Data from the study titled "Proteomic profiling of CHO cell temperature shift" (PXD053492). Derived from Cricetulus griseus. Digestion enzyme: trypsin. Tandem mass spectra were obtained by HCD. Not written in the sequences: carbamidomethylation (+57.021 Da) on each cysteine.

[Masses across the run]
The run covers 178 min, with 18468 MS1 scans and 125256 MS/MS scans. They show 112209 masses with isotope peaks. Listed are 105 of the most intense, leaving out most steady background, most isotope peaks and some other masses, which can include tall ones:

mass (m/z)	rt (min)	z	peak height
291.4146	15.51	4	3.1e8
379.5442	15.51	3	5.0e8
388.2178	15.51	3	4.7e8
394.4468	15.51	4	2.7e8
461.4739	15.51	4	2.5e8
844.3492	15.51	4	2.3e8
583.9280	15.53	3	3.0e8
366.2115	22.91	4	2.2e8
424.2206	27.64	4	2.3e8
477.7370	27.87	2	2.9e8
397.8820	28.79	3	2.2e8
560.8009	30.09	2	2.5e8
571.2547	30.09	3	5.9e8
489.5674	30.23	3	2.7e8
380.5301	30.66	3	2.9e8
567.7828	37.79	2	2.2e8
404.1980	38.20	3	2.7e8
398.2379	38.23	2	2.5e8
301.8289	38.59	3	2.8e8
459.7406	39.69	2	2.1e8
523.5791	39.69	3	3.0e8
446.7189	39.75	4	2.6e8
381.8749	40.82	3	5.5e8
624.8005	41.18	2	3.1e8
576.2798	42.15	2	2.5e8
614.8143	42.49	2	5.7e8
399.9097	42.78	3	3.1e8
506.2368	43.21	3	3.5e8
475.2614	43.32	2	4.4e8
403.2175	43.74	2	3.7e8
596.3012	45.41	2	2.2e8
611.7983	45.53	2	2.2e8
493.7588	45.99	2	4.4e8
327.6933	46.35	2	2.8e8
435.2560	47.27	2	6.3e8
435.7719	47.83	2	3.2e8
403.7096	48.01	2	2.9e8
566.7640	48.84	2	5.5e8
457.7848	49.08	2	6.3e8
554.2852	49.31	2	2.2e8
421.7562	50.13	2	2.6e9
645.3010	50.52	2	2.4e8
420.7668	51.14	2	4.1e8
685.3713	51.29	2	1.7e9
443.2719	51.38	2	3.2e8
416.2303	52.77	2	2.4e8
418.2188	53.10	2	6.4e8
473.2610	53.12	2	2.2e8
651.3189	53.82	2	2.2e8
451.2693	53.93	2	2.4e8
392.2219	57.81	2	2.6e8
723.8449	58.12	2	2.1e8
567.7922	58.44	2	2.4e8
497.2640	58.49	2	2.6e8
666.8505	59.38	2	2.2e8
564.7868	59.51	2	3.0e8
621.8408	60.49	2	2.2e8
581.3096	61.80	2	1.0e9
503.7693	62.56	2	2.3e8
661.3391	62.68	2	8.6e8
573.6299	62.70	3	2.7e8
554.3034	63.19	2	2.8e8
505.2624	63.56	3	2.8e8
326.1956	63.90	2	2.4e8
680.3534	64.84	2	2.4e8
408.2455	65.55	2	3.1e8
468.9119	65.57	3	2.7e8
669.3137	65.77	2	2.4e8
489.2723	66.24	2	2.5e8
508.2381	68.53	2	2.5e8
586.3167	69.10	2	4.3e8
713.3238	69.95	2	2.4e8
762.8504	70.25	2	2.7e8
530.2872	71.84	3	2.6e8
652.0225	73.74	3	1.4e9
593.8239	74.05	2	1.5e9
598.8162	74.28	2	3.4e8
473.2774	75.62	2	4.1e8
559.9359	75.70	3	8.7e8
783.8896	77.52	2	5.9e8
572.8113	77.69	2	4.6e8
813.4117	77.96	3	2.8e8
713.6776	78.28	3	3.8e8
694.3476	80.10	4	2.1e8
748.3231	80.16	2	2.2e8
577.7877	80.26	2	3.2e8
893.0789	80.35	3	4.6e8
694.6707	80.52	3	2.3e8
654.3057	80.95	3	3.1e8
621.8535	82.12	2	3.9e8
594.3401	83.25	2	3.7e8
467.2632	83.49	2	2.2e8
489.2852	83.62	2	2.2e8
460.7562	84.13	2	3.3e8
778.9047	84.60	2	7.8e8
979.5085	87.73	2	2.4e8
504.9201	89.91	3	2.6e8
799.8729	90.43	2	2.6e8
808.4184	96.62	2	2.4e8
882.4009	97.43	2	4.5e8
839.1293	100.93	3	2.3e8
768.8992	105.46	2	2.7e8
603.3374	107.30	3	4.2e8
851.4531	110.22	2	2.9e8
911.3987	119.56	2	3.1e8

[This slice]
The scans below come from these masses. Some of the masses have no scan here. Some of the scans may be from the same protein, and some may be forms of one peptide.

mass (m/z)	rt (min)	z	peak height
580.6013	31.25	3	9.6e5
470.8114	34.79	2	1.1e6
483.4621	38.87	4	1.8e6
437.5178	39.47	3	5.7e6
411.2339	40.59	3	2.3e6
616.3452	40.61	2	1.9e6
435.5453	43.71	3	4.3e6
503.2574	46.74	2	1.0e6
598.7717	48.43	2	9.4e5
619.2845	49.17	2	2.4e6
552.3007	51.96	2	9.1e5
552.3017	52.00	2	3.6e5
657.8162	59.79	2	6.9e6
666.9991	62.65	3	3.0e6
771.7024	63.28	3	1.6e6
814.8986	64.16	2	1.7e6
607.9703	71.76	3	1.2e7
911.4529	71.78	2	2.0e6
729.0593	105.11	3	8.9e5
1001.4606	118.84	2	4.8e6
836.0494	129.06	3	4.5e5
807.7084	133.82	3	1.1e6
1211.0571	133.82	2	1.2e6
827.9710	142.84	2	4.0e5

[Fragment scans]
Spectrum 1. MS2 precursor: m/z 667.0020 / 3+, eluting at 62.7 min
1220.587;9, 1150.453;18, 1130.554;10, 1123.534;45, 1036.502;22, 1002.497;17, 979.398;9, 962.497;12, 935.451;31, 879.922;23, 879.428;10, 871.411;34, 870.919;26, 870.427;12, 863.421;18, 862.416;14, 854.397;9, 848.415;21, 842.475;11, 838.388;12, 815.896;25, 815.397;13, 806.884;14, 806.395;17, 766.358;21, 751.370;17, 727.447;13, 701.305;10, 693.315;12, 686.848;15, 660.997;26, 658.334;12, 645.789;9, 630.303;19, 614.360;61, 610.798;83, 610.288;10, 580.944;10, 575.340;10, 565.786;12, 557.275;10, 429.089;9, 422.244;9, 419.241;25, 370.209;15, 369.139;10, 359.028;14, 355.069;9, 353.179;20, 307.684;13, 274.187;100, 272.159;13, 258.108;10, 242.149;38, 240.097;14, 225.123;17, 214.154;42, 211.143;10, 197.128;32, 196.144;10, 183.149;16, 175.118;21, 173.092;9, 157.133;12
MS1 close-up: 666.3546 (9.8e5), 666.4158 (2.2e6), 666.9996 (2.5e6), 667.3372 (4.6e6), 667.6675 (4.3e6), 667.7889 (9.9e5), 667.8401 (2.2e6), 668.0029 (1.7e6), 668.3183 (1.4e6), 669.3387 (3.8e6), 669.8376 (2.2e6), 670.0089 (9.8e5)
Matched peaks: 175.118 -> y1 +R, 274.187 -> y2 +V, 614.360 -> y5 +PKD, 307.684 -> y5^2, 727.447 -> y6 +I, 842.475 -> y7 +D, 1002.497 -> y8 +C, 1130.554 -> y9 +Q, 565.786 -> y9^2, 630.303 -> y10^2 +E, 686.848 -> y11^2 +L, 751.370 -> y12^2 +E, 815.397 -> y13^2 +Q, 879.428 -> y14^2 +Q, 242.149 -> b2 +QI, 370.209 -> b3 +Q, 557.275 -> y9-17^2, 806.395 -> y13-18^2, 806.884 -> y13-17^2, 870.427 -> y14-18^2, 870.919 -> y14-17^2, 225.123 -> b2-17, 353.179 -> b3-17, 610.288 -> b5-17, 854.397 -> b14-18^2, 214.154 -> a2, 660.997 -> parent-18^3, 183.149 -> int(IP-28), 211.143 -> int(IP), 240.097 -> int(QE-18), 258.108 -> int(QE), 815.896 -> y13^2 isotope
Peptide candidates:
- QIQQELEQCDIPKDVR (99%)

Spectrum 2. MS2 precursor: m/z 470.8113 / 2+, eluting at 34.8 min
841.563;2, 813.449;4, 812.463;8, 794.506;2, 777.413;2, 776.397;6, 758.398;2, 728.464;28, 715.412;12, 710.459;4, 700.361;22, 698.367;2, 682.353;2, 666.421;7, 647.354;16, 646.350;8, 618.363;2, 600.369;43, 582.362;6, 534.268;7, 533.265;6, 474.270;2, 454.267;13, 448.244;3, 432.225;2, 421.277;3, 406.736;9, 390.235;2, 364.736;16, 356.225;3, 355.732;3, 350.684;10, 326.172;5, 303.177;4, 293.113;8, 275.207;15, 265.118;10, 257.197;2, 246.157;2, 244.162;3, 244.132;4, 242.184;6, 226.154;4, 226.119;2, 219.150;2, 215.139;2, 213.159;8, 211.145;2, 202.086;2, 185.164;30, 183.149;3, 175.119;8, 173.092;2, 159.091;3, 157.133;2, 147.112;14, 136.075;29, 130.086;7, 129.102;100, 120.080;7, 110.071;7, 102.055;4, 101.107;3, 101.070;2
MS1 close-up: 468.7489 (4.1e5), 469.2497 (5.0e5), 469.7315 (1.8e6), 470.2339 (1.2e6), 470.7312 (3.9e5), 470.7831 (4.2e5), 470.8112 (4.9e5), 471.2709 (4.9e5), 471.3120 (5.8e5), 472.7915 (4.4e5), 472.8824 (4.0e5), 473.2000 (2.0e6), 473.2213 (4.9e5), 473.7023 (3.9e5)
Matched peaks: 147.112 -> y1 +K, 275.207 -> y2 +K, 390.235 -> y3 +D, 600.369 -> y5 +PI, 728.464 -> y6 +K, 364.736 -> y6^2, 421.277 -> y7^2 +I, 213.159 -> b2 +VI, 666.421 -> b6, 794.506 -> b7 +K, 129.102 -> y1-18, 130.086 -> y1-17, 257.197 -> y2-18, 582.362 -> y5-18, 710.459 -> y6-18, 355.732 -> y6-18^2, 356.225 -> y6-17^2, 211.145 -> b4-17^2, 185.164 -> a2, 326.172 -> int(PID), 454.267 -> int(KPID), 101.107 -> imm. K
Peptide candidates:
- VIKPIDKK (99%)

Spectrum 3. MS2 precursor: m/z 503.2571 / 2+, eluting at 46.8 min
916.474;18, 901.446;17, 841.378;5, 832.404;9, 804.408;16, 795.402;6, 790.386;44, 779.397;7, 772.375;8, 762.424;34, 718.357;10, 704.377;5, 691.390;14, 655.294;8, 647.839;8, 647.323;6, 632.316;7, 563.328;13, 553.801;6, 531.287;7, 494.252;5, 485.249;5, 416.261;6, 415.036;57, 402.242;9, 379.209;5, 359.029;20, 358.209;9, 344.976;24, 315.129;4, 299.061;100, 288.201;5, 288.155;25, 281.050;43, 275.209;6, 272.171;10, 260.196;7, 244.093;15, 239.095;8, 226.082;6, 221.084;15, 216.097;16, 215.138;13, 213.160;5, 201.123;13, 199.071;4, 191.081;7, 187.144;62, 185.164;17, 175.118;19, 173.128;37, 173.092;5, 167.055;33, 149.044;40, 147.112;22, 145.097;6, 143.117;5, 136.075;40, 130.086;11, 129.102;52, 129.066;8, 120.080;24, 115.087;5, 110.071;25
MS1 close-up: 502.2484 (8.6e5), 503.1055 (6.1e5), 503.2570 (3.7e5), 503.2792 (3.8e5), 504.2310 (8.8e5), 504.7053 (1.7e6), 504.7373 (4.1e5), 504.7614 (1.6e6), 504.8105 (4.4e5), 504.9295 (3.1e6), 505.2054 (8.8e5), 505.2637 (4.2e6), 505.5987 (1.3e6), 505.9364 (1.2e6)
Matched peaks: 175.118 -> y1 +R, 379.209 -> y3 +GF, 691.390 -> y6 +PSK, 762.424 -> y7 +A, 244.093 -> b2 +EN, 315.129 -> b3 +A, 226.082 -> b2-18, 216.097 -> a2, 494.252 -> parent-18^2, 120.080 -> imm. F
Peptide candidates:
- ENAPSKGFR (90%)

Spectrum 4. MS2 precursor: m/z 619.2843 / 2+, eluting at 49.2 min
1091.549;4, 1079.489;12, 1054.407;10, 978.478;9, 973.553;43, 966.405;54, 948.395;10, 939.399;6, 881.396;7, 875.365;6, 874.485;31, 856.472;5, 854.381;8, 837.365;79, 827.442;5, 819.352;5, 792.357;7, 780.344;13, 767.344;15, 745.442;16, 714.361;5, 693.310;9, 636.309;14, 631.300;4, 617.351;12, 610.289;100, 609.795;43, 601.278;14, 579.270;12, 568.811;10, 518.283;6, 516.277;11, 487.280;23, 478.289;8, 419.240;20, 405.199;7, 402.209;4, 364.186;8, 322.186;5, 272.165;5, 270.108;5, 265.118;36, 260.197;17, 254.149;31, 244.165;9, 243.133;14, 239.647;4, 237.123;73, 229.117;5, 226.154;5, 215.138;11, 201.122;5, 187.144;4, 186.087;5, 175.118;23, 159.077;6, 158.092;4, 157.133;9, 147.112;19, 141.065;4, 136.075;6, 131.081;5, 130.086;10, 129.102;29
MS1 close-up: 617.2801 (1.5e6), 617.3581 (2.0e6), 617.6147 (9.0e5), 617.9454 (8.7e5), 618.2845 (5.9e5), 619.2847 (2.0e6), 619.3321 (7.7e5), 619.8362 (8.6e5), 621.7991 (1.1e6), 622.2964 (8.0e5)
Matched peaks: 175.118 -> y1 +R, 322.186 -> y2 +F, 419.240 -> y3 +P, 579.270 -> y4 +C, 693.310 -> y5 +N, 780.344 -> y6 +S, 837.365 -> y7 +G, 966.405 -> y8 +E, 1079.489 -> y9 +L, 159.077 -> b2 +GT, 158.092 -> y1-17, 402.209 -> y3-17, 819.352 -> y7-18, 948.395 -> y8-18, 141.065 -> b2-18, 254.149 -> b3-18, 131.081 -> a2, 244.165 -> a3, 187.144 -> int(TL-28), 215.138 -> int(TL), 243.133 -> int(LE)
Peptide candidates:
- GTLEGSNCPFR (99%)
Probably mixed in: TYVEKVEELK, charge 2, m/z 619.33; its peaks: 147.112 -> y1, 260.197 -> y2, 265.118 -> b2, 364.186 -> b3, 518.283 -> y4, 617.351 -> y5, 745.442 -> y6, 874.485 -> y7, 973.553 -> y8, 978.478 -> b8

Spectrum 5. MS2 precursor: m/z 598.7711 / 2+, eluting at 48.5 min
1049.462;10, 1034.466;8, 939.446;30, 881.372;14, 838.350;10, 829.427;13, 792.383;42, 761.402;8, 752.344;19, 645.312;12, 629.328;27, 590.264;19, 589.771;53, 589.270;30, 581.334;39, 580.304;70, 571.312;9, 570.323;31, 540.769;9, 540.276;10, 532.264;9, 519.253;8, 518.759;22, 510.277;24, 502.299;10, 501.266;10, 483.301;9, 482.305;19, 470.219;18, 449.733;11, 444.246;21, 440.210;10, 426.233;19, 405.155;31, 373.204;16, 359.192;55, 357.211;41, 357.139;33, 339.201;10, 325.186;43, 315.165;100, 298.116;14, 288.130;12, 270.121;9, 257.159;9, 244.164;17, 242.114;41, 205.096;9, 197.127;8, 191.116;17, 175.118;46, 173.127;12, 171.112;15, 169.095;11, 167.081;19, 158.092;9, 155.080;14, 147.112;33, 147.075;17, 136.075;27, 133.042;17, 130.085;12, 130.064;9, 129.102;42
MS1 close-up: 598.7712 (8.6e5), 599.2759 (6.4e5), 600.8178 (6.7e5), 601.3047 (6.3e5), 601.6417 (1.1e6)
Matched peaks: 147.112 -> y1 +K, 359.192 -> y3 +PD, 629.328 -> y6 +AAQ, 315.165 -> y6^2, 792.383 -> y7 +Y, 939.446 -> y8 +F, 518.759 -> y9^2 +P, 405.155 -> b3 +CPF, 838.350 -> b7, 129.102 -> y1-18, 130.085 -> y1-17, 470.219 -> y4-17, 540.276 -> y5-18, 133.042 -> a1, 589.771 -> parent-18^2, 590.264 -> parent-17^2, 136.075 -> imm. Y
Peptide candidates:
- CPFYAAQPDK (99%)

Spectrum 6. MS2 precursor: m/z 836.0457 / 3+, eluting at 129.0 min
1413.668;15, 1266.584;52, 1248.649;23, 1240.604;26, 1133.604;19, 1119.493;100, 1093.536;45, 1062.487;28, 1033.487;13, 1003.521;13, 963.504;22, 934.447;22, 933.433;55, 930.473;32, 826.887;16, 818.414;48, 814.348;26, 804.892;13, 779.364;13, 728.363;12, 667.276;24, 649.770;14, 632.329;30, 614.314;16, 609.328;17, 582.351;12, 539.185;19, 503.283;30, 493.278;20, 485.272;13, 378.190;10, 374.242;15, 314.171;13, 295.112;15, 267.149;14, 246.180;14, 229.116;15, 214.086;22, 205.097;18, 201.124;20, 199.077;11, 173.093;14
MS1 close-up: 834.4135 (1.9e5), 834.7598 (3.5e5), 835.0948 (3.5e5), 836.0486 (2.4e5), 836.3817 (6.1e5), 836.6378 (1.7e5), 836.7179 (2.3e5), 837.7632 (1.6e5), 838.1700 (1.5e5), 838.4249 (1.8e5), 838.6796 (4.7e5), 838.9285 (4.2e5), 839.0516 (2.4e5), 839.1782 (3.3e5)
Matched peaks: 246.180 -> y2 +VK, 374.242 -> y3 +Q, 503.283 -> y4 +E, 632.329 -> y5 +E, 818.414 -> y6 +W, 933.433 -> y7 +D, 1062.487 -> y8 +E, 1119.493 -> y9 +G, 1266.584 -> y10 +F, 1413.668 -> y11 +F, 314.171 -> b3 +EAL, 930.473 -> b8, 1093.536 -> b9 +Y, 1240.604 -> b10 +F, 485.272 -> y4-18, 614.314 -> y5-18, 173.093 -> a2, 205.097 -> int(FG), 539.185 -> int(DMEY)
Peptide candidates:
- EALIKDMEYFFGEDWEEQVK (90%)

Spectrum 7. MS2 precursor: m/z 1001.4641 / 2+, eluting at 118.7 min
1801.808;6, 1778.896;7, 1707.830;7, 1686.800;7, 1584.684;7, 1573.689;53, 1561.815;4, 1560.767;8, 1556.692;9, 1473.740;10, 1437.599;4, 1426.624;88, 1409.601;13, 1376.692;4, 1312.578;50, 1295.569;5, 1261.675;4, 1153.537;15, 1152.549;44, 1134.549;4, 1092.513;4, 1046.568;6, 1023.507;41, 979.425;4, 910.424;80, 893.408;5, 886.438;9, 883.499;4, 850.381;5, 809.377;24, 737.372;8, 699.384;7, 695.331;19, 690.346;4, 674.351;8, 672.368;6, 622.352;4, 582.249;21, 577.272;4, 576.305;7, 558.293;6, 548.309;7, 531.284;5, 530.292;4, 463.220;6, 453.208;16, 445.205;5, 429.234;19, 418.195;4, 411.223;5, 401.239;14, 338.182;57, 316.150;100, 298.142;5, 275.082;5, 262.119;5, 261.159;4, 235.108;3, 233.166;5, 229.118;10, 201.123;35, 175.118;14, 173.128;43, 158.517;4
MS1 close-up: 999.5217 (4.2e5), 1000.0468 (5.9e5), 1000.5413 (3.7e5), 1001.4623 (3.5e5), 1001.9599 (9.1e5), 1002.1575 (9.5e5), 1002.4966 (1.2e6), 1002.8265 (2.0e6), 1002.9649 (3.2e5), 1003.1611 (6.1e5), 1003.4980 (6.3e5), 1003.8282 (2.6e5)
Matched peaks: 175.118 -> y1 +R, 338.182 -> y2 +Y, 453.208 -> y3 +D, 582.249 -> y4 +E, 695.331 -> y5 +L, 809.377 -> y6 +N, 910.424 -> y7 +T, 1023.507 -> y8 +I, 1152.549 -> y9 +E, 1312.578 -> y10 +C, 1426.624 -> y11 +N, 1573.689 -> y12 +F, 1801.808 -> y14 +DL, 201.123 -> b2 +SL, 316.150 -> b3 +D, 429.234 -> b4 +L, 576.305 -> b5 +F, 690.346 -> b6 +N, 850.381 -> b7 +C, 979.425 -> b8 +E, 1092.513 -> b9 +I, 893.408 -> y7-17, 1134.549 -> y9-18, 1295.569 -> y10-17, 1409.601 -> y11-17, 298.142 -> b3-18, 411.223 -> b4-18, 558.293 -> b5-18, 173.128 -> a2, 401.239 -> a4, 548.309 -> a5, 229.118 -> int(LD), 233.166 -> int(LF-28), 261.159 -> int(LF), 262.119 -> int(FN), 275.082 -> int(NC)
Peptide candidates:
- SLDLFNCEITNLEDYR (99%)

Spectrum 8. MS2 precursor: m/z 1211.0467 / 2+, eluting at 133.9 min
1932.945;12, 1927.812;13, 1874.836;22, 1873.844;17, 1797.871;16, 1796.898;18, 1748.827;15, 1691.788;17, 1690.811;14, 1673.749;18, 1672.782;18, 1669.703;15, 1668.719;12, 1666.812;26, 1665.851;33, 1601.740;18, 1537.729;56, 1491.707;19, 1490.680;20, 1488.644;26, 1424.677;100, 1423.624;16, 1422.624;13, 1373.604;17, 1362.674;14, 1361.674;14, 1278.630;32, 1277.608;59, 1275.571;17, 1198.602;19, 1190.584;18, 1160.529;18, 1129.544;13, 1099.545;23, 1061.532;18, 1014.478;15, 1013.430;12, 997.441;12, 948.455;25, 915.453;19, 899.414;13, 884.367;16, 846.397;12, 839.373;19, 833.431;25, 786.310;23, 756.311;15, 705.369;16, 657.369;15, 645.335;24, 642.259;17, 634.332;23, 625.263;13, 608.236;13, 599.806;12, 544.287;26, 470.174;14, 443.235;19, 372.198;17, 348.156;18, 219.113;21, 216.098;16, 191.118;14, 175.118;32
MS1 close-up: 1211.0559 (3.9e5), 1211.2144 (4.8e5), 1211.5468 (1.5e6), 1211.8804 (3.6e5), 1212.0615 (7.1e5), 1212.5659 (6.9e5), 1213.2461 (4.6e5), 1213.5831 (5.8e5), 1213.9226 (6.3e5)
Matched peaks: 175.118 -> y1 +R, 634.332 -> y6, 705.369 -> y7 +A, 833.431 -> y8 +Q, 948.455 -> y9 +D, 1061.532 -> y10 +L, 1190.584 -> y11 +E, 1277.608 -> y12 +S, 1424.677 -> y13 +F, 1665.851 -> y15 +QI, 1796.898 -> y16 +M, 219.113 -> b2 +AF, 348.156 -> b3 +E, 625.263 -> b5 +YN, 756.311 -> b6 +M, 884.367 -> b7 +Q, 997.441 -> b8 +I, 608.236 -> b5-17, 191.118 -> a2, 216.098 -> int(AGS)
Peptide candidates:
- AFEYNMQIFSELDQAGSMLAR (90%)

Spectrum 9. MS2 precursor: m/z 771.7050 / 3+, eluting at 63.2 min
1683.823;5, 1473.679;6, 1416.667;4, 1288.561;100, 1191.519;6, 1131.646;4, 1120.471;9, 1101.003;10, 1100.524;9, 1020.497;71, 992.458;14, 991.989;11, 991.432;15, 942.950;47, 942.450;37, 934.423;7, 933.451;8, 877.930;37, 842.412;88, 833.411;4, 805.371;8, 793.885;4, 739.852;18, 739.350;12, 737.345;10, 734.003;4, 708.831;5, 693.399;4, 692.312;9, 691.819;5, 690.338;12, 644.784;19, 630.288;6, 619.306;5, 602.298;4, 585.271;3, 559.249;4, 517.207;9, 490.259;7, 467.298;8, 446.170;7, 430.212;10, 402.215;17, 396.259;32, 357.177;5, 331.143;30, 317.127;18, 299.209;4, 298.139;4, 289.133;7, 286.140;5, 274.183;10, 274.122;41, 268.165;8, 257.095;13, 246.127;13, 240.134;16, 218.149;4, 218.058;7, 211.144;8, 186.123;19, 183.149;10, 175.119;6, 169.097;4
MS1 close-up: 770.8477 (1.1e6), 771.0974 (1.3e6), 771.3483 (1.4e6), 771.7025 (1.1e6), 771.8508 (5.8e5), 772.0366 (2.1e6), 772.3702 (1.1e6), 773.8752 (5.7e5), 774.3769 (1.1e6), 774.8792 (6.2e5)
Matched peaks: 175.119 -> y1 +R, 274.183 -> y2 +V, 490.259 -> y4 +SE, 619.306 -> y5 +E, 690.338 -> y6 +A, 805.371 -> y7 +D, 934.423 -> y8 +E, 991.432 -> y9 +G, 1120.471 -> y10 +E, 1191.519 -> y11 +A, 1288.561 -> y12 +P, 644.784 -> y12^2, 1416.667 -> y13 +K, 708.831 -> y13^2, 1473.679 -> y14 +G, 737.345 -> y14^2, 793.885 -> y15^2 +L, 1683.823 -> y16 +P, 842.412 -> y16^2, 877.930 -> y17^2 +A, 942.450 -> y18^2 +E, 991.989 -> y19^2 +V, 1020.497 -> y20^2 +G, 1100.524 -> y21^2 +C, 274.122 -> b2 +LC, 331.143 -> b3 +G, 430.212 -> b4 +V, 559.249 -> b5 +E, 630.288 -> b6 +A, 833.411 -> y16-18^2, 933.451 -> y18-18^2, 246.127 -> a2, 402.215 -> a4, 602.298 -> a6, 169.097 -> int(AP), 183.149 -> int(PL-28), 186.123 -> int(GK), 211.144 -> int(PL), 218.058 -> int(CG), 268.165 -> int(PLG), 286.140 -> int(GVE), 298.139 -> int(EAP), 299.209 -> int(LGK), 317.127 -> int(CGV), 357.177 -> int(GVEA), 396.259 -> int(PLGK), 446.170 -> int(CGVE), 942.950 -> y18^2 isotope
Peptide candidates:
- LCGVEAPLGKPAEGEDAESEVR (99%)

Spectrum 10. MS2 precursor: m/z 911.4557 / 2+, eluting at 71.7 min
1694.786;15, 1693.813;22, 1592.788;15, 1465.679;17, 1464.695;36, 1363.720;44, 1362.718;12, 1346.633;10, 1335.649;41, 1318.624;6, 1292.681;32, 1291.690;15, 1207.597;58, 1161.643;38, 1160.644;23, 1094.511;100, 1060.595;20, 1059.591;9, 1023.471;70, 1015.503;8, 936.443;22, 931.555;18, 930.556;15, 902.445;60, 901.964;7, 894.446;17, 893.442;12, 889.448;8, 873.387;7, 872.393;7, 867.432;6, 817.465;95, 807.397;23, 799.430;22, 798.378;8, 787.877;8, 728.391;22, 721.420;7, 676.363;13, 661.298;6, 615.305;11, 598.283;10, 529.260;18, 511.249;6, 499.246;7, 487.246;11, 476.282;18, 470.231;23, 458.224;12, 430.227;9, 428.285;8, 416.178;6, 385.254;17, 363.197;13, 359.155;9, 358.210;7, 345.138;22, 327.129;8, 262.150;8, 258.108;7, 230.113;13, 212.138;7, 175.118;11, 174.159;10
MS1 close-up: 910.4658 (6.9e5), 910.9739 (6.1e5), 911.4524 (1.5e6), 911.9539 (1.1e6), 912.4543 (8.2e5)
Matched peaks: 175.118 -> y1 +R, 262.150 -> y2 +S, 363.197 -> y3 +T, 476.282 -> y4 +L, 676.363 -> y6 +AE, 807.397 -> y7 +M, 936.443 -> y8 +E, 1023.471 -> y9 +S, 1094.511 -> y10 +A, 1207.597 -> y11 +L, 1335.649 -> y12 +Q, 1464.695 -> y13 +E, 1693.813 -> y15 +TQ, 358.210 -> b3 +KTQ, 487.246 -> b4 +E, 615.305 -> b5 +Q, 728.391 -> b6 +L, 799.430 -> b7 +A, 1015.503 -> b9 +SE, 1346.633 -> b12 +MAE, 1318.624 -> y12-17, 787.877 -> y14-18^2, 212.138 -> b2-18, 470.231 -> b4-17, 598.283 -> b5-17, 499.246 -> b9-18^2, 902.445 -> parent-18^2, 230.113 -> int(TQ), 258.108 -> int(QE), 359.155 -> int(TQE)
Peptide candidates:
- KTQEQLASEMAELTSR (99%)

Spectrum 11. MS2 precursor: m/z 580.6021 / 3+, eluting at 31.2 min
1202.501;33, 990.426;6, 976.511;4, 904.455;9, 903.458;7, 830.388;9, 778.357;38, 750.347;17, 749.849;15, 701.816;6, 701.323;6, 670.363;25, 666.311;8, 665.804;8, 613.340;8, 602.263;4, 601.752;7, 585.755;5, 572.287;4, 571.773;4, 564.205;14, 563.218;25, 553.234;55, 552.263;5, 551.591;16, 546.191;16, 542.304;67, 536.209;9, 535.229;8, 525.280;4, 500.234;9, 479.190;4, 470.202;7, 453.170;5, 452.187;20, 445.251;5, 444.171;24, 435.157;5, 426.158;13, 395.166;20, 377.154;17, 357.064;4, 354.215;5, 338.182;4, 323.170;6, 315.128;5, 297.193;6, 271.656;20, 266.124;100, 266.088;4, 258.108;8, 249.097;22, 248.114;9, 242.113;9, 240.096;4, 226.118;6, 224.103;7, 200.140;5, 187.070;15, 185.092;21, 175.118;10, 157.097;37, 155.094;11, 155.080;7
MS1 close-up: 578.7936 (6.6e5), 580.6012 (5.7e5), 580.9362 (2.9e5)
Matched peaks: 175.118 -> y1 +R, 445.251 -> y4 +NGV, 542.304 -> y5 +P, 271.656 -> y5^2, 613.340 -> y6 +A, 670.363 -> y7 +G, 830.388 -> y8 +C, 990.426 -> y9 +C, 553.234 -> y10^2 +D, 1202.501 -> y11 +P, 601.752 -> y11^2, 665.804 -> y12^2 +K, 701.323 -> y13^2 +A, 749.849 -> y14^2 +P, 500.234 -> y14^3, 778.357 -> y15^2 +G, 551.591 -> y16^3 +P, 185.092 -> b2 +SP, 242.113 -> b3 +G, 525.280 -> y5-17, 224.103 -> b3-18, 157.097 -> a2, 155.080 -> int(PG), 200.140 -> int(AK), 226.118 -> int(GPA), 297.193 -> int(PAK), 323.170 -> int(PGPA), 354.215 -> int(GPAK), 666.311 -> y12^2 isotope, 750.347 -> y14^2 isotope
Peptide candidates:
- SPGPAKPDCCGAPNGVR (99%)

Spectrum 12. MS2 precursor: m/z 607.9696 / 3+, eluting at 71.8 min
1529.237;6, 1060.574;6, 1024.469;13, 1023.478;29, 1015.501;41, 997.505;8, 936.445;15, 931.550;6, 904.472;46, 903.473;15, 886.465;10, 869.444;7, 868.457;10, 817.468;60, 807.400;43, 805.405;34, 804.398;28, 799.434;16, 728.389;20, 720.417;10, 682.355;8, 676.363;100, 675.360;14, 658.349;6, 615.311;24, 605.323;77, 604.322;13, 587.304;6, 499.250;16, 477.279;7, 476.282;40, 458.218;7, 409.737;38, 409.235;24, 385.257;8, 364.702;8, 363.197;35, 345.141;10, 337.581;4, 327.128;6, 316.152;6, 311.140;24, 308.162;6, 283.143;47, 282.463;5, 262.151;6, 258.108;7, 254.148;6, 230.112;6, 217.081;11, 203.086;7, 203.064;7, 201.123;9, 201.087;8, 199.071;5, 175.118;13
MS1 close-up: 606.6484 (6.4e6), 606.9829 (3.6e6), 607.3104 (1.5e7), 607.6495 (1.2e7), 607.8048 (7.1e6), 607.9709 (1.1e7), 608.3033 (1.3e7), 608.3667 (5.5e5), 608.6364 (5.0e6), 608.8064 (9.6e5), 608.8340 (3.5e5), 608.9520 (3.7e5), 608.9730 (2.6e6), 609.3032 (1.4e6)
The same neutral mass as scan 10, at another charge and at about the same time. Shared peaks include scan 10's y1, y2, y3, y4, y6, y7, y8 and y9.
Matched peaks: 175.118 -> y1 +R, 262.151 -> y2 +S, 363.197 -> y3 +T, 476.282 -> y4 +L, 605.323 -> y5 +E, 676.363 -> y6 +A, 807.400 -> y7 +M, 936.445 -> y8 +E, 1023.478 -> y9 +S, 615.311 -> b5, 308.162 -> b5^2, 728.389 -> b6 +L, 364.702 -> b6^2, 799.434 -> b7 +A, 886.465 -> b8 +S, 1015.501 -> b9 +E, 587.304 -> y5-18, 658.349 -> y6-18, 868.457 -> b8-18, 869.444 -> b8-17, 997.505 -> b9-18, 499.250 -> b9-18^2, 199.071 -> int(SE-18), 201.087 -> int(AE), 203.086 -> int(MA), 217.081 -> int(SE), 258.108 -> int(QE)
Peptide candidates:
- KTQEQLASEMAELTSR (99%)
Probably mixed in: AASDIAMTELPPTHPIR, charge 3, m/z 607.31; its peaks: 230.112 -> b3, 345.141 -> b4, 385.257 -> y3, 720.417 -> y6, 817.468 -> y7

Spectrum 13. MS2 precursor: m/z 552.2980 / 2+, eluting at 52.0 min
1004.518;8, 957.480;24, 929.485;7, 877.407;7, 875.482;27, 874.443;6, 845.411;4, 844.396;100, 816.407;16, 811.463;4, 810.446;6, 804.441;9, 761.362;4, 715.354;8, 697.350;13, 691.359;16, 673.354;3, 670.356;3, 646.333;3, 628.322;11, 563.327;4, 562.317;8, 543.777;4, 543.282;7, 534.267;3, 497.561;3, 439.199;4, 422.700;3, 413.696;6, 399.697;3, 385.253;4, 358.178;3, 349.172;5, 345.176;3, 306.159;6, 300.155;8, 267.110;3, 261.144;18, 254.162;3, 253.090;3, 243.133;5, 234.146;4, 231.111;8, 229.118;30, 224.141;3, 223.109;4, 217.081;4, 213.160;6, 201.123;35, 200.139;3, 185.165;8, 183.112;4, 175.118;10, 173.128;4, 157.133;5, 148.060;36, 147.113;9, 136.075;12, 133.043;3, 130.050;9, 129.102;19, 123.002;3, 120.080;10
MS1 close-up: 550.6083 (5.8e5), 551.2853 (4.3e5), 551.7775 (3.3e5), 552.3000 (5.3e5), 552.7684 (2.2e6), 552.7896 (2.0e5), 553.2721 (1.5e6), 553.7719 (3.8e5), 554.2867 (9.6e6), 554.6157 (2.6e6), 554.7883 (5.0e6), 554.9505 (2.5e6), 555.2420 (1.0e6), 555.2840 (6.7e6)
Matched peaks: 147.113 -> y1 +K, 234.146 -> y2 +S, 562.317 -> y5 +SLQ, 691.359 -> y6 +E, 804.441 -> y7 +L, 875.482 -> y8 +A, 1004.518 -> y9 +E, 229.118 -> b2 +VE, 300.155 -> b3 +A, 957.480 -> b9, 129.102 -> y1-18, 345.176 -> y3-17, 673.354 -> y6-18, 201.123 -> a2, 929.485 -> a9, 543.777 -> parent-17^2
Peptide candidates:
- VEALESLQSK (99%)

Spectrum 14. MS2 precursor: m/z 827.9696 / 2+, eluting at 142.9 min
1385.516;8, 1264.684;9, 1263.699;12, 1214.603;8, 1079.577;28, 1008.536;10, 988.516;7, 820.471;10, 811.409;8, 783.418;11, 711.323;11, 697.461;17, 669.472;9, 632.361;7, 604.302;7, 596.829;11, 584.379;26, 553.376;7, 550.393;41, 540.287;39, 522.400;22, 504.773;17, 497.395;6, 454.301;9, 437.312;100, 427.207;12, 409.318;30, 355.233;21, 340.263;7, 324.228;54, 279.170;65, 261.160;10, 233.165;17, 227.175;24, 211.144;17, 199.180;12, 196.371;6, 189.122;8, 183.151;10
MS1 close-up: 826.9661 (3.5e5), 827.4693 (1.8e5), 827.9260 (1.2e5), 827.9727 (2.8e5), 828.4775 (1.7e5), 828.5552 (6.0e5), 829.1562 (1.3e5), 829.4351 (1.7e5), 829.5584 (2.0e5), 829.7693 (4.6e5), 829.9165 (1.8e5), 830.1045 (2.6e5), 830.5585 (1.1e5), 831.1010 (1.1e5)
Matched peaks: 279.170 -> y2 +FL, 227.175 -> b2 +LL, 355.233 -> b3 +Q, 454.301 -> b4 +V, 553.376 -> b5 +V, 783.418 -> b7 +DD, 1008.536 -> b9 +PQ, 1079.577 -> b10 +A, 1263.699 -> b12 +LA, 261.160 -> y2-18, 199.180 -> a2
Peptide candidates:
- LLQVVDDPQALAIFL (99%)

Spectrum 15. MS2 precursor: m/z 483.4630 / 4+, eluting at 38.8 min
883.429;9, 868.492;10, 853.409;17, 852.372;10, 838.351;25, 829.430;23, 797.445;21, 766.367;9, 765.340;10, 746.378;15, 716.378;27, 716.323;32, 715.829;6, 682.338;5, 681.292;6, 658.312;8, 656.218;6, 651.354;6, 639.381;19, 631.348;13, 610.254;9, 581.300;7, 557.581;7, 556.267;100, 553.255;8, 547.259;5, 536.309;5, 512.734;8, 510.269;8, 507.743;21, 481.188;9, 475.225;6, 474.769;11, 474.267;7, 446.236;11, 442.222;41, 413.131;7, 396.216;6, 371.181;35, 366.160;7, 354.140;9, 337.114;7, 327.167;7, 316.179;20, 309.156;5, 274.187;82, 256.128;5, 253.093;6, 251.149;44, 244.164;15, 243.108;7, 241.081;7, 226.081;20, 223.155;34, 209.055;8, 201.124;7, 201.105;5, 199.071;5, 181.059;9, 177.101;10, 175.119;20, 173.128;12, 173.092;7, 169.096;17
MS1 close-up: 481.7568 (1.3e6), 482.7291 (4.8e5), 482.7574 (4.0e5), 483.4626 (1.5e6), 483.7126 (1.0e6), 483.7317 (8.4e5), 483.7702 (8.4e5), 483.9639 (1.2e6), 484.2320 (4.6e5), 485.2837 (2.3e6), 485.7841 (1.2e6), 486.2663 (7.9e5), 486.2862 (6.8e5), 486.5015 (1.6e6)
Matched peaks: 175.119 -> y1 +R, 274.187 -> y2 +V, 446.236 -> y4 +GD, 631.348 -> y6 +GK, 316.179 -> y6^2, 746.378 -> y7 +D, 883.429 -> y8 +H, 442.222 -> y8^2, 507.743 -> y9^2 +M, 556.267 -> y10^2 +P, 371.181 -> y10^3, 658.312 -> y12^2 +GF, 715.829 -> y13^2 +D, 547.259 -> y10-18^2, 226.081 -> b2-18, 354.140 -> b3-18, 656.218 -> b6-17, 243.108 -> int(NQ), 253.093 -> int(HD), 366.160 -> int(PMH), 481.188 -> int(PMHD)
Peptide candidates:
- ENQEDGFPMHDGKGDVR (99%)

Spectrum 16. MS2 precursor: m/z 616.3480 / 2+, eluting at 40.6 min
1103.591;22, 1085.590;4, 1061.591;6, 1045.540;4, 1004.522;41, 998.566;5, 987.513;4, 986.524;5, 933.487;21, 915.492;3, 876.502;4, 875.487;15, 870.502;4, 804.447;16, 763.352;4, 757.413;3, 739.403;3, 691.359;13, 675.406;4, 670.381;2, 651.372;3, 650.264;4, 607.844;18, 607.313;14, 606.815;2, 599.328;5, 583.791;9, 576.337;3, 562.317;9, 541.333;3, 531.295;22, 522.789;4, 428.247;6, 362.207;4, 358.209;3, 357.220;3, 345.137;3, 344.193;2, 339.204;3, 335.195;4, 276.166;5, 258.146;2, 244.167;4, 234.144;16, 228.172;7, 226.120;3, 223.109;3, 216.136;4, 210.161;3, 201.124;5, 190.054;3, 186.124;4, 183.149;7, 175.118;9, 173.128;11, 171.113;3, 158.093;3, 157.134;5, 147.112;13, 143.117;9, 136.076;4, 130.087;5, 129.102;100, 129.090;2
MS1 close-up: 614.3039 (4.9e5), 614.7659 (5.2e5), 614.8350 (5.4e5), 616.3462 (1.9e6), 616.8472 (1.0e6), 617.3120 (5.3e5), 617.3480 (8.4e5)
Relative to scan 13, the neutral mass is about 128.10 Da heavier. The peaks in common include scan 13's y1, y2, y5, y6, y7, y8 and y9. Shifted by that mass: scan 13's b2 to 357.220 (b3 here), b3 to 428.247 (b4 here), b9 to 1085.590 (b10 here).
Matched peaks: 147.112 -> y1 +K, 234.144 -> y2 +S, 362.207 -> y3 +Q, 562.317 -> y5 +SL, 691.359 -> y6 +E, 804.447 -> y7 +L, 875.487 -> y8 +A, 1004.522 -> y9 +E, 1103.591 -> y10 +V, 228.172 -> b2 +KV, 357.220 -> b3 +E, 428.247 -> b4 +A, 541.333 -> b5 +L, 670.381 -> b6 +E, 757.413 -> b7 +S, 870.502 -> b8 +L, 998.566 -> b9 +Q, 1085.590 -> b10 +S, 129.102 -> y1-18, 130.087 -> y1-17, 216.136 -> y2-18, 344.193 -> y3-18, 986.524 -> y9-18, 987.513 -> y9-17, 210.161 -> b2-18, 339.204 -> b3-18, 739.403 -> b7-18, 607.844 -> parent-17^2, 173.128 -> int(SL-28), 201.124 -> int(SL)
Peptide candidates:
- KVEALESLQSK (99%)

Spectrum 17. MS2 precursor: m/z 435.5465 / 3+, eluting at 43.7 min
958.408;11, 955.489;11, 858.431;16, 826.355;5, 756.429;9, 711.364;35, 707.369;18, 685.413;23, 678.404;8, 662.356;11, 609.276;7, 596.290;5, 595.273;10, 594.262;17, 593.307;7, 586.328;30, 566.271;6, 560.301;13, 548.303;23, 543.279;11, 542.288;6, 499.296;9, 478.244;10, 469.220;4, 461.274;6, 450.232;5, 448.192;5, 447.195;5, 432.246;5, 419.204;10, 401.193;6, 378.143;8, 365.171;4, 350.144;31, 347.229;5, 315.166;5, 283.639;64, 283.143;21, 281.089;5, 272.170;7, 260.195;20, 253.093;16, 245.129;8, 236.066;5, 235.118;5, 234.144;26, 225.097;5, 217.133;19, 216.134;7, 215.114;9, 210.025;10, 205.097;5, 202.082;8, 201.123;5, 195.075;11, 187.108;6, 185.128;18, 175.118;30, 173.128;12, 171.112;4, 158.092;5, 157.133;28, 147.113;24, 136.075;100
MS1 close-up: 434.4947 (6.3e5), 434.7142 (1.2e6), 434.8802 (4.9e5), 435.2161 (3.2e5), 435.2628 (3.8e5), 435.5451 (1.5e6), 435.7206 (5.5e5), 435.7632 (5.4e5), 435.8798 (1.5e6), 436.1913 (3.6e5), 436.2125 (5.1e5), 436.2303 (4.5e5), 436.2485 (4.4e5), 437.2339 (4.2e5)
Matched peaks: none made
Peptide candidates: not identified

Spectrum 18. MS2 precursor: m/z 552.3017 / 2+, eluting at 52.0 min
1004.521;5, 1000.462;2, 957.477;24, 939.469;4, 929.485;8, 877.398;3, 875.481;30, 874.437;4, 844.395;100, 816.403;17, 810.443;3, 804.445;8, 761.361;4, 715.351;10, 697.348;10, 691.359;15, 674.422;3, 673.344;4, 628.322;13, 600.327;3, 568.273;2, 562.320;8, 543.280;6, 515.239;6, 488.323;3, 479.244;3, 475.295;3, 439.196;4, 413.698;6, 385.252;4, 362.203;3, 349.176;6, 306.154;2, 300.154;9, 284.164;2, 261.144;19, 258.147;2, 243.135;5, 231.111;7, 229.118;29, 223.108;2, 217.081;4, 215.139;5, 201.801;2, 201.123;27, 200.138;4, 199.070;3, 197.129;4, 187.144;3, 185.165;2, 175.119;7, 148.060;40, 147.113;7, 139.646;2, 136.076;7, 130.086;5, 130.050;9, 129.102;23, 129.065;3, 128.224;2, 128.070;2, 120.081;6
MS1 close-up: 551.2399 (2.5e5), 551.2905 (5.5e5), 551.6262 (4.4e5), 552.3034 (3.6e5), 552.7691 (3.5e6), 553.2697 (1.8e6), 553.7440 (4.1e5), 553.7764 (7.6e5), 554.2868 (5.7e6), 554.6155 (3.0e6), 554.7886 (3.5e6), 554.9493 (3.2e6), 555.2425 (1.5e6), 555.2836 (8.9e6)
Same precursor as scan 13 and at about the same time. The peaks in common include scan 13's b3, b9, y1, y5, y6, y7, y8 and y9.
Matched peaks: 147.113 -> y1 +K, 362.203 -> y3 +QS, 562.320 -> y5 +SL, 691.359 -> y6 +E, 804.445 -> y7 +L, 875.481 -> y8 +A, 1004.521 -> y9 +E, 229.118 -> b2 +VE, 300.154 -> b3 +A, 957.477 -> b9, 129.102 -> y1-18, 130.086 -> y1-17, 673.344 -> y6-18, 939.469 -> b9-18, 201.123 -> a2
Peptide candidates:
- VEALESLQSK (99%)
Probably mixed in: RPCTLSELE, charge 2, m/z 552.77; its peaks: 148.060 -> y1, 261.144 -> y2, 515.239 -> b4, 628.322 -> b5, 715.351 -> b6, 844.395 -> b7

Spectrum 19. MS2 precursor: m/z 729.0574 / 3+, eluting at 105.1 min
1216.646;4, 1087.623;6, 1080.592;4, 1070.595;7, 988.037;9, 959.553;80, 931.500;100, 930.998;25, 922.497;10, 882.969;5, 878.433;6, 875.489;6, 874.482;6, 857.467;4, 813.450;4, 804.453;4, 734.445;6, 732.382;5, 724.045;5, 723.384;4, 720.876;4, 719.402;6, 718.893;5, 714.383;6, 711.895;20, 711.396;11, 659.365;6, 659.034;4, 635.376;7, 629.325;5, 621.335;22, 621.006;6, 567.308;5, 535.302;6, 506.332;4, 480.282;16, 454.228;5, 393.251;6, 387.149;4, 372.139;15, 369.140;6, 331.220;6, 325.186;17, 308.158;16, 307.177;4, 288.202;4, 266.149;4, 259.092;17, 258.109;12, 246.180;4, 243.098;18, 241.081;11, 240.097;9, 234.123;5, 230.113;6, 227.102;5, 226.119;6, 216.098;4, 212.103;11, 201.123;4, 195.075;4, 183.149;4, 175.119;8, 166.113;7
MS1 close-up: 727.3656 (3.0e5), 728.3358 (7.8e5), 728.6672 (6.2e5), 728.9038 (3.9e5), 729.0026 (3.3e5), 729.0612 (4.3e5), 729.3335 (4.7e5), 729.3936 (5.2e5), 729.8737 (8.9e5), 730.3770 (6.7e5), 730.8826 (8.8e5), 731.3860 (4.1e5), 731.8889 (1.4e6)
Matched peaks: 175.119 -> y1 +R, 331.220 -> y2 +R, 166.113 -> y2^2, 393.251 -> y6^2, 711.396 -> y11^2, 930.998 -> y15^2, 621.006 -> y15^3, 212.103 -> b2 +NP, 325.186 -> b3 +L, 195.075 -> b2-17, 307.177 -> b3-18, 308.158 -> b3-17, 723.384 -> parent-17^3
Peptide candidates:
- NPLPNIDHELQELLIDRR (90%)

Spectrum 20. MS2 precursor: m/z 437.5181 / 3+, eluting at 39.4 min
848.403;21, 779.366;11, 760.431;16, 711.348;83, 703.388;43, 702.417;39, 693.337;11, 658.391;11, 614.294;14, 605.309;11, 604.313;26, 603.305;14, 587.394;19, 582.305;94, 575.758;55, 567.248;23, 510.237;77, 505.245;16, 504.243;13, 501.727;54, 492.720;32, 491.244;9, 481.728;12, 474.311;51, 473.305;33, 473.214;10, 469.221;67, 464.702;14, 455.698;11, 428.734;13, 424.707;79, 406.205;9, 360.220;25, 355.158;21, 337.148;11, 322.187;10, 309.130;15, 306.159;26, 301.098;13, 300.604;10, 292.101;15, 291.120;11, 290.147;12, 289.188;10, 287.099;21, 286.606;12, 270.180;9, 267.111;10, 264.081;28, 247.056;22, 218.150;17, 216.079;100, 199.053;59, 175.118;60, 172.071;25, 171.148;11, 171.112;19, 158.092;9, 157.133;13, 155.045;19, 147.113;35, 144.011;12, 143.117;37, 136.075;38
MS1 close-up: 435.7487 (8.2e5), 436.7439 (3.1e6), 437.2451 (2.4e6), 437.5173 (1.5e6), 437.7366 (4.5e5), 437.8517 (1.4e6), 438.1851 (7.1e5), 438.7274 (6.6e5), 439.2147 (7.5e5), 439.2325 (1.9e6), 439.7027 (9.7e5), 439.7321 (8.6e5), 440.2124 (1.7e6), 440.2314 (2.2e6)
Matched peaks: 175.118 -> y1 +R, 306.159 -> y2 +M, 469.221 -> y3 +Y, 582.305 -> y4 +L, 711.348 -> y5 +E, 848.403 -> y6 +H, 424.707 -> y6^2, 481.728 -> y7^2 +N, 510.237 -> y8^2 +G, 575.758 -> y9^2 +M, 300.604 -> b5^2, 158.092 -> y1-17, 693.337 -> y5-18, 473.214 -> y7-17^2, 501.727 -> y8-17^2, 567.248 -> y9-17^2, 264.081 -> a2, 172.071 -> int(GN), 309.130 -> int(GNH), 136.075 -> imm. Y
Peptide candidates:
- CMGNHELYMR (99%)

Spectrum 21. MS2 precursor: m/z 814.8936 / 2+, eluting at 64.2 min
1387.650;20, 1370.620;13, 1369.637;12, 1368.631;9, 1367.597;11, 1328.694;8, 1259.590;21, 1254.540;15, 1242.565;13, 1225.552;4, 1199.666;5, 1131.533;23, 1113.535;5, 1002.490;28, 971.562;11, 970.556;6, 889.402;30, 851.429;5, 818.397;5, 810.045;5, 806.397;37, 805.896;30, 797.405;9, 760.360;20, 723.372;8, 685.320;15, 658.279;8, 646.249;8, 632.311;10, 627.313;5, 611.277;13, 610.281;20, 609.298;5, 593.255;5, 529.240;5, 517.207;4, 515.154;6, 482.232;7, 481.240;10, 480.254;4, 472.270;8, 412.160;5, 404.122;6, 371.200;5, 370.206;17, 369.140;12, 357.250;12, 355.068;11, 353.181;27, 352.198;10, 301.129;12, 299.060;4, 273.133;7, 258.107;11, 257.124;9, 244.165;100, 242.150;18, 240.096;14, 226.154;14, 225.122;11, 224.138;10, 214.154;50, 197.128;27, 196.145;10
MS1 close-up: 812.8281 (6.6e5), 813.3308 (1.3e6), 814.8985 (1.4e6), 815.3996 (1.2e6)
Against scan 1, the neutral mass is about 370.21 Da lighter. Recurring here: that scan's b2 and b3. Shifted by that mass: that scan's y7 to 472.270 (y4 here), y9 to 760.360 (y6 here).
Matched peaks: 244.165 -> y2 +PK, 357.250 -> y3 +I, 472.270 -> y4 +D, 632.311 -> y5 +C, 760.360 -> y6 +Q, 889.402 -> y7 +E, 1002.490 -> y8 +L, 1131.533 -> y9 +E, 1259.590 -> y10 +Q, 1387.650 -> y11 +Q, 242.150 -> b2 +QI, 370.206 -> b3 +Q, 627.313 -> b5 +QE, 226.154 -> y2-18, 1113.535 -> y9-18, 1242.565 -> y10-17, 1369.637 -> y11-18, 1370.620 -> y11-17, 685.320 -> y11-18^2, 224.138 -> b2-18, 225.122 -> b2-17, 352.198 -> b3-18, 353.181 -> b3-17, 480.254 -> b4-18, 481.240 -> b4-17, 609.298 -> b5-18, 610.281 -> b5-17, 723.372 -> b6-17, 851.429 -> b7-18, 1254.540 -> b10-18, 214.154 -> a2, 805.896 -> parent-18^2, 806.397 -> parent-17^2, 240.096 -> int(QE-18), 257.124 -> int(QQ), 258.107 -> int(QE), 404.122 -> int(QCD), 517.207 -> int(QCDI)
Peptide candidates:
- QIQQELEQCDIPK (99%)

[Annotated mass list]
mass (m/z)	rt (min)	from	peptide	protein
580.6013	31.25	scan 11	SPGPAKPDCCGAPNGVR	Sgpp1
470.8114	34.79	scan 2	VIKPIDKK	Msn
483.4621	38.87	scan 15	ENQEDGFPMHDGKGDVR	heme oxygenase (biliverdin-producing) (A0A061HW86)
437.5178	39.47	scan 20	CMGNHELYMR	Msn
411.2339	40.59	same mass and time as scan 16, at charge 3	KVEALESLQSK	Mfn2
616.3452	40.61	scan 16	KVEALESLQSK	Mfn2
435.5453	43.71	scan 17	unlabelled	-
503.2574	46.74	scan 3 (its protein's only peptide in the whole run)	ENAPSKGFR	Tudor domain-containing protein 5 (A0A061I376) (rests on one peptide)
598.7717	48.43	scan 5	CPFYAAQPDK	heme oxygenase (biliverdin-producing) (A0A061HW86)
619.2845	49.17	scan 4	GTLEGSNCPFR	heme oxygenase (biliverdin-producing) (A0A061HW86)
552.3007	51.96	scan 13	VEALESLQSK	Mfn2
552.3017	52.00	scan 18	VEALESLQSK	Mfn2
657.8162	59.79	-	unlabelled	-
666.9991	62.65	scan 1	QIQQELEQCDIPKDVR	RNA-binding protein NOB1 (A0A8C2LNC0)
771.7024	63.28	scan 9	LCGVEAPLGKPAEGEDAESEVR	Sgpp1
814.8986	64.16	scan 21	QIQQELEQCDIPK	RNA-binding protein NOB1 (A0A8C2LNC0)
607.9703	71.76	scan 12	KTQEQLASEMAELTSR	Msn
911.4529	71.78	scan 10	KTQEQLASEMAELTSR	Msn
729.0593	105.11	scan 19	NPLPNIDHELQELLIDRR	RNA-binding protein NOB1 (A0A8C2LNC0)
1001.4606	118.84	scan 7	SLDLFNCEITNLEDYR	Anp32e
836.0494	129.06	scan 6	EALIKDMEYFFGEDWEEQVK	heme oxygenase (biliverdin-producing) (A0A061HW86)
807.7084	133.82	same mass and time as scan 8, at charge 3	AFEYNMQIFSELDQAGSMLAR	heme oxygenase (biliverdin-producing) (A0A061HW86)
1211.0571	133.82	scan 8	AFEYNMQIFSELDQAGSMLAR	heme oxygenase (biliverdin-producing) (A0A061HW86)
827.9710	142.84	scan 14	LLQVVDDPQALAIFL	Grwd1

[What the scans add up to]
- Scans 1, 19 and 21: 3 peptides of RNA-binding protein NOB1 (A0A8C2LNC0). These scans cover residues 172-189 and 215-230 of its 425 residues.
- Scans 2, 10, 12 and 20: 3 peptides of Moesin (Msn, A0A8C2N5H4). These scans cover residues 256-263, 284-293 and 412-427 of its 577 residues.
- Scans 4, 5, 6, 8 and 15: 5 peptides of heme oxygenase (biliverdin-producing) (H671_7g18653, A0A061HW86). These scans cover residues 139-158, 258-295 and 297-317 of its 348 residues.
- Scans 9 and 11: 2 peptides of Sphingosine-1-phosphate phosphatase 1 (Sgpp1, A0A8C2LER7). These scans cover residues 26-47 and 65-81 of its 432 residues.
- Scans 13, 16 and 18: 2 peptides of Mitofusin-2 (Mfn2, G3IIE6). These scans cover residues 720-730 of its 757 residues.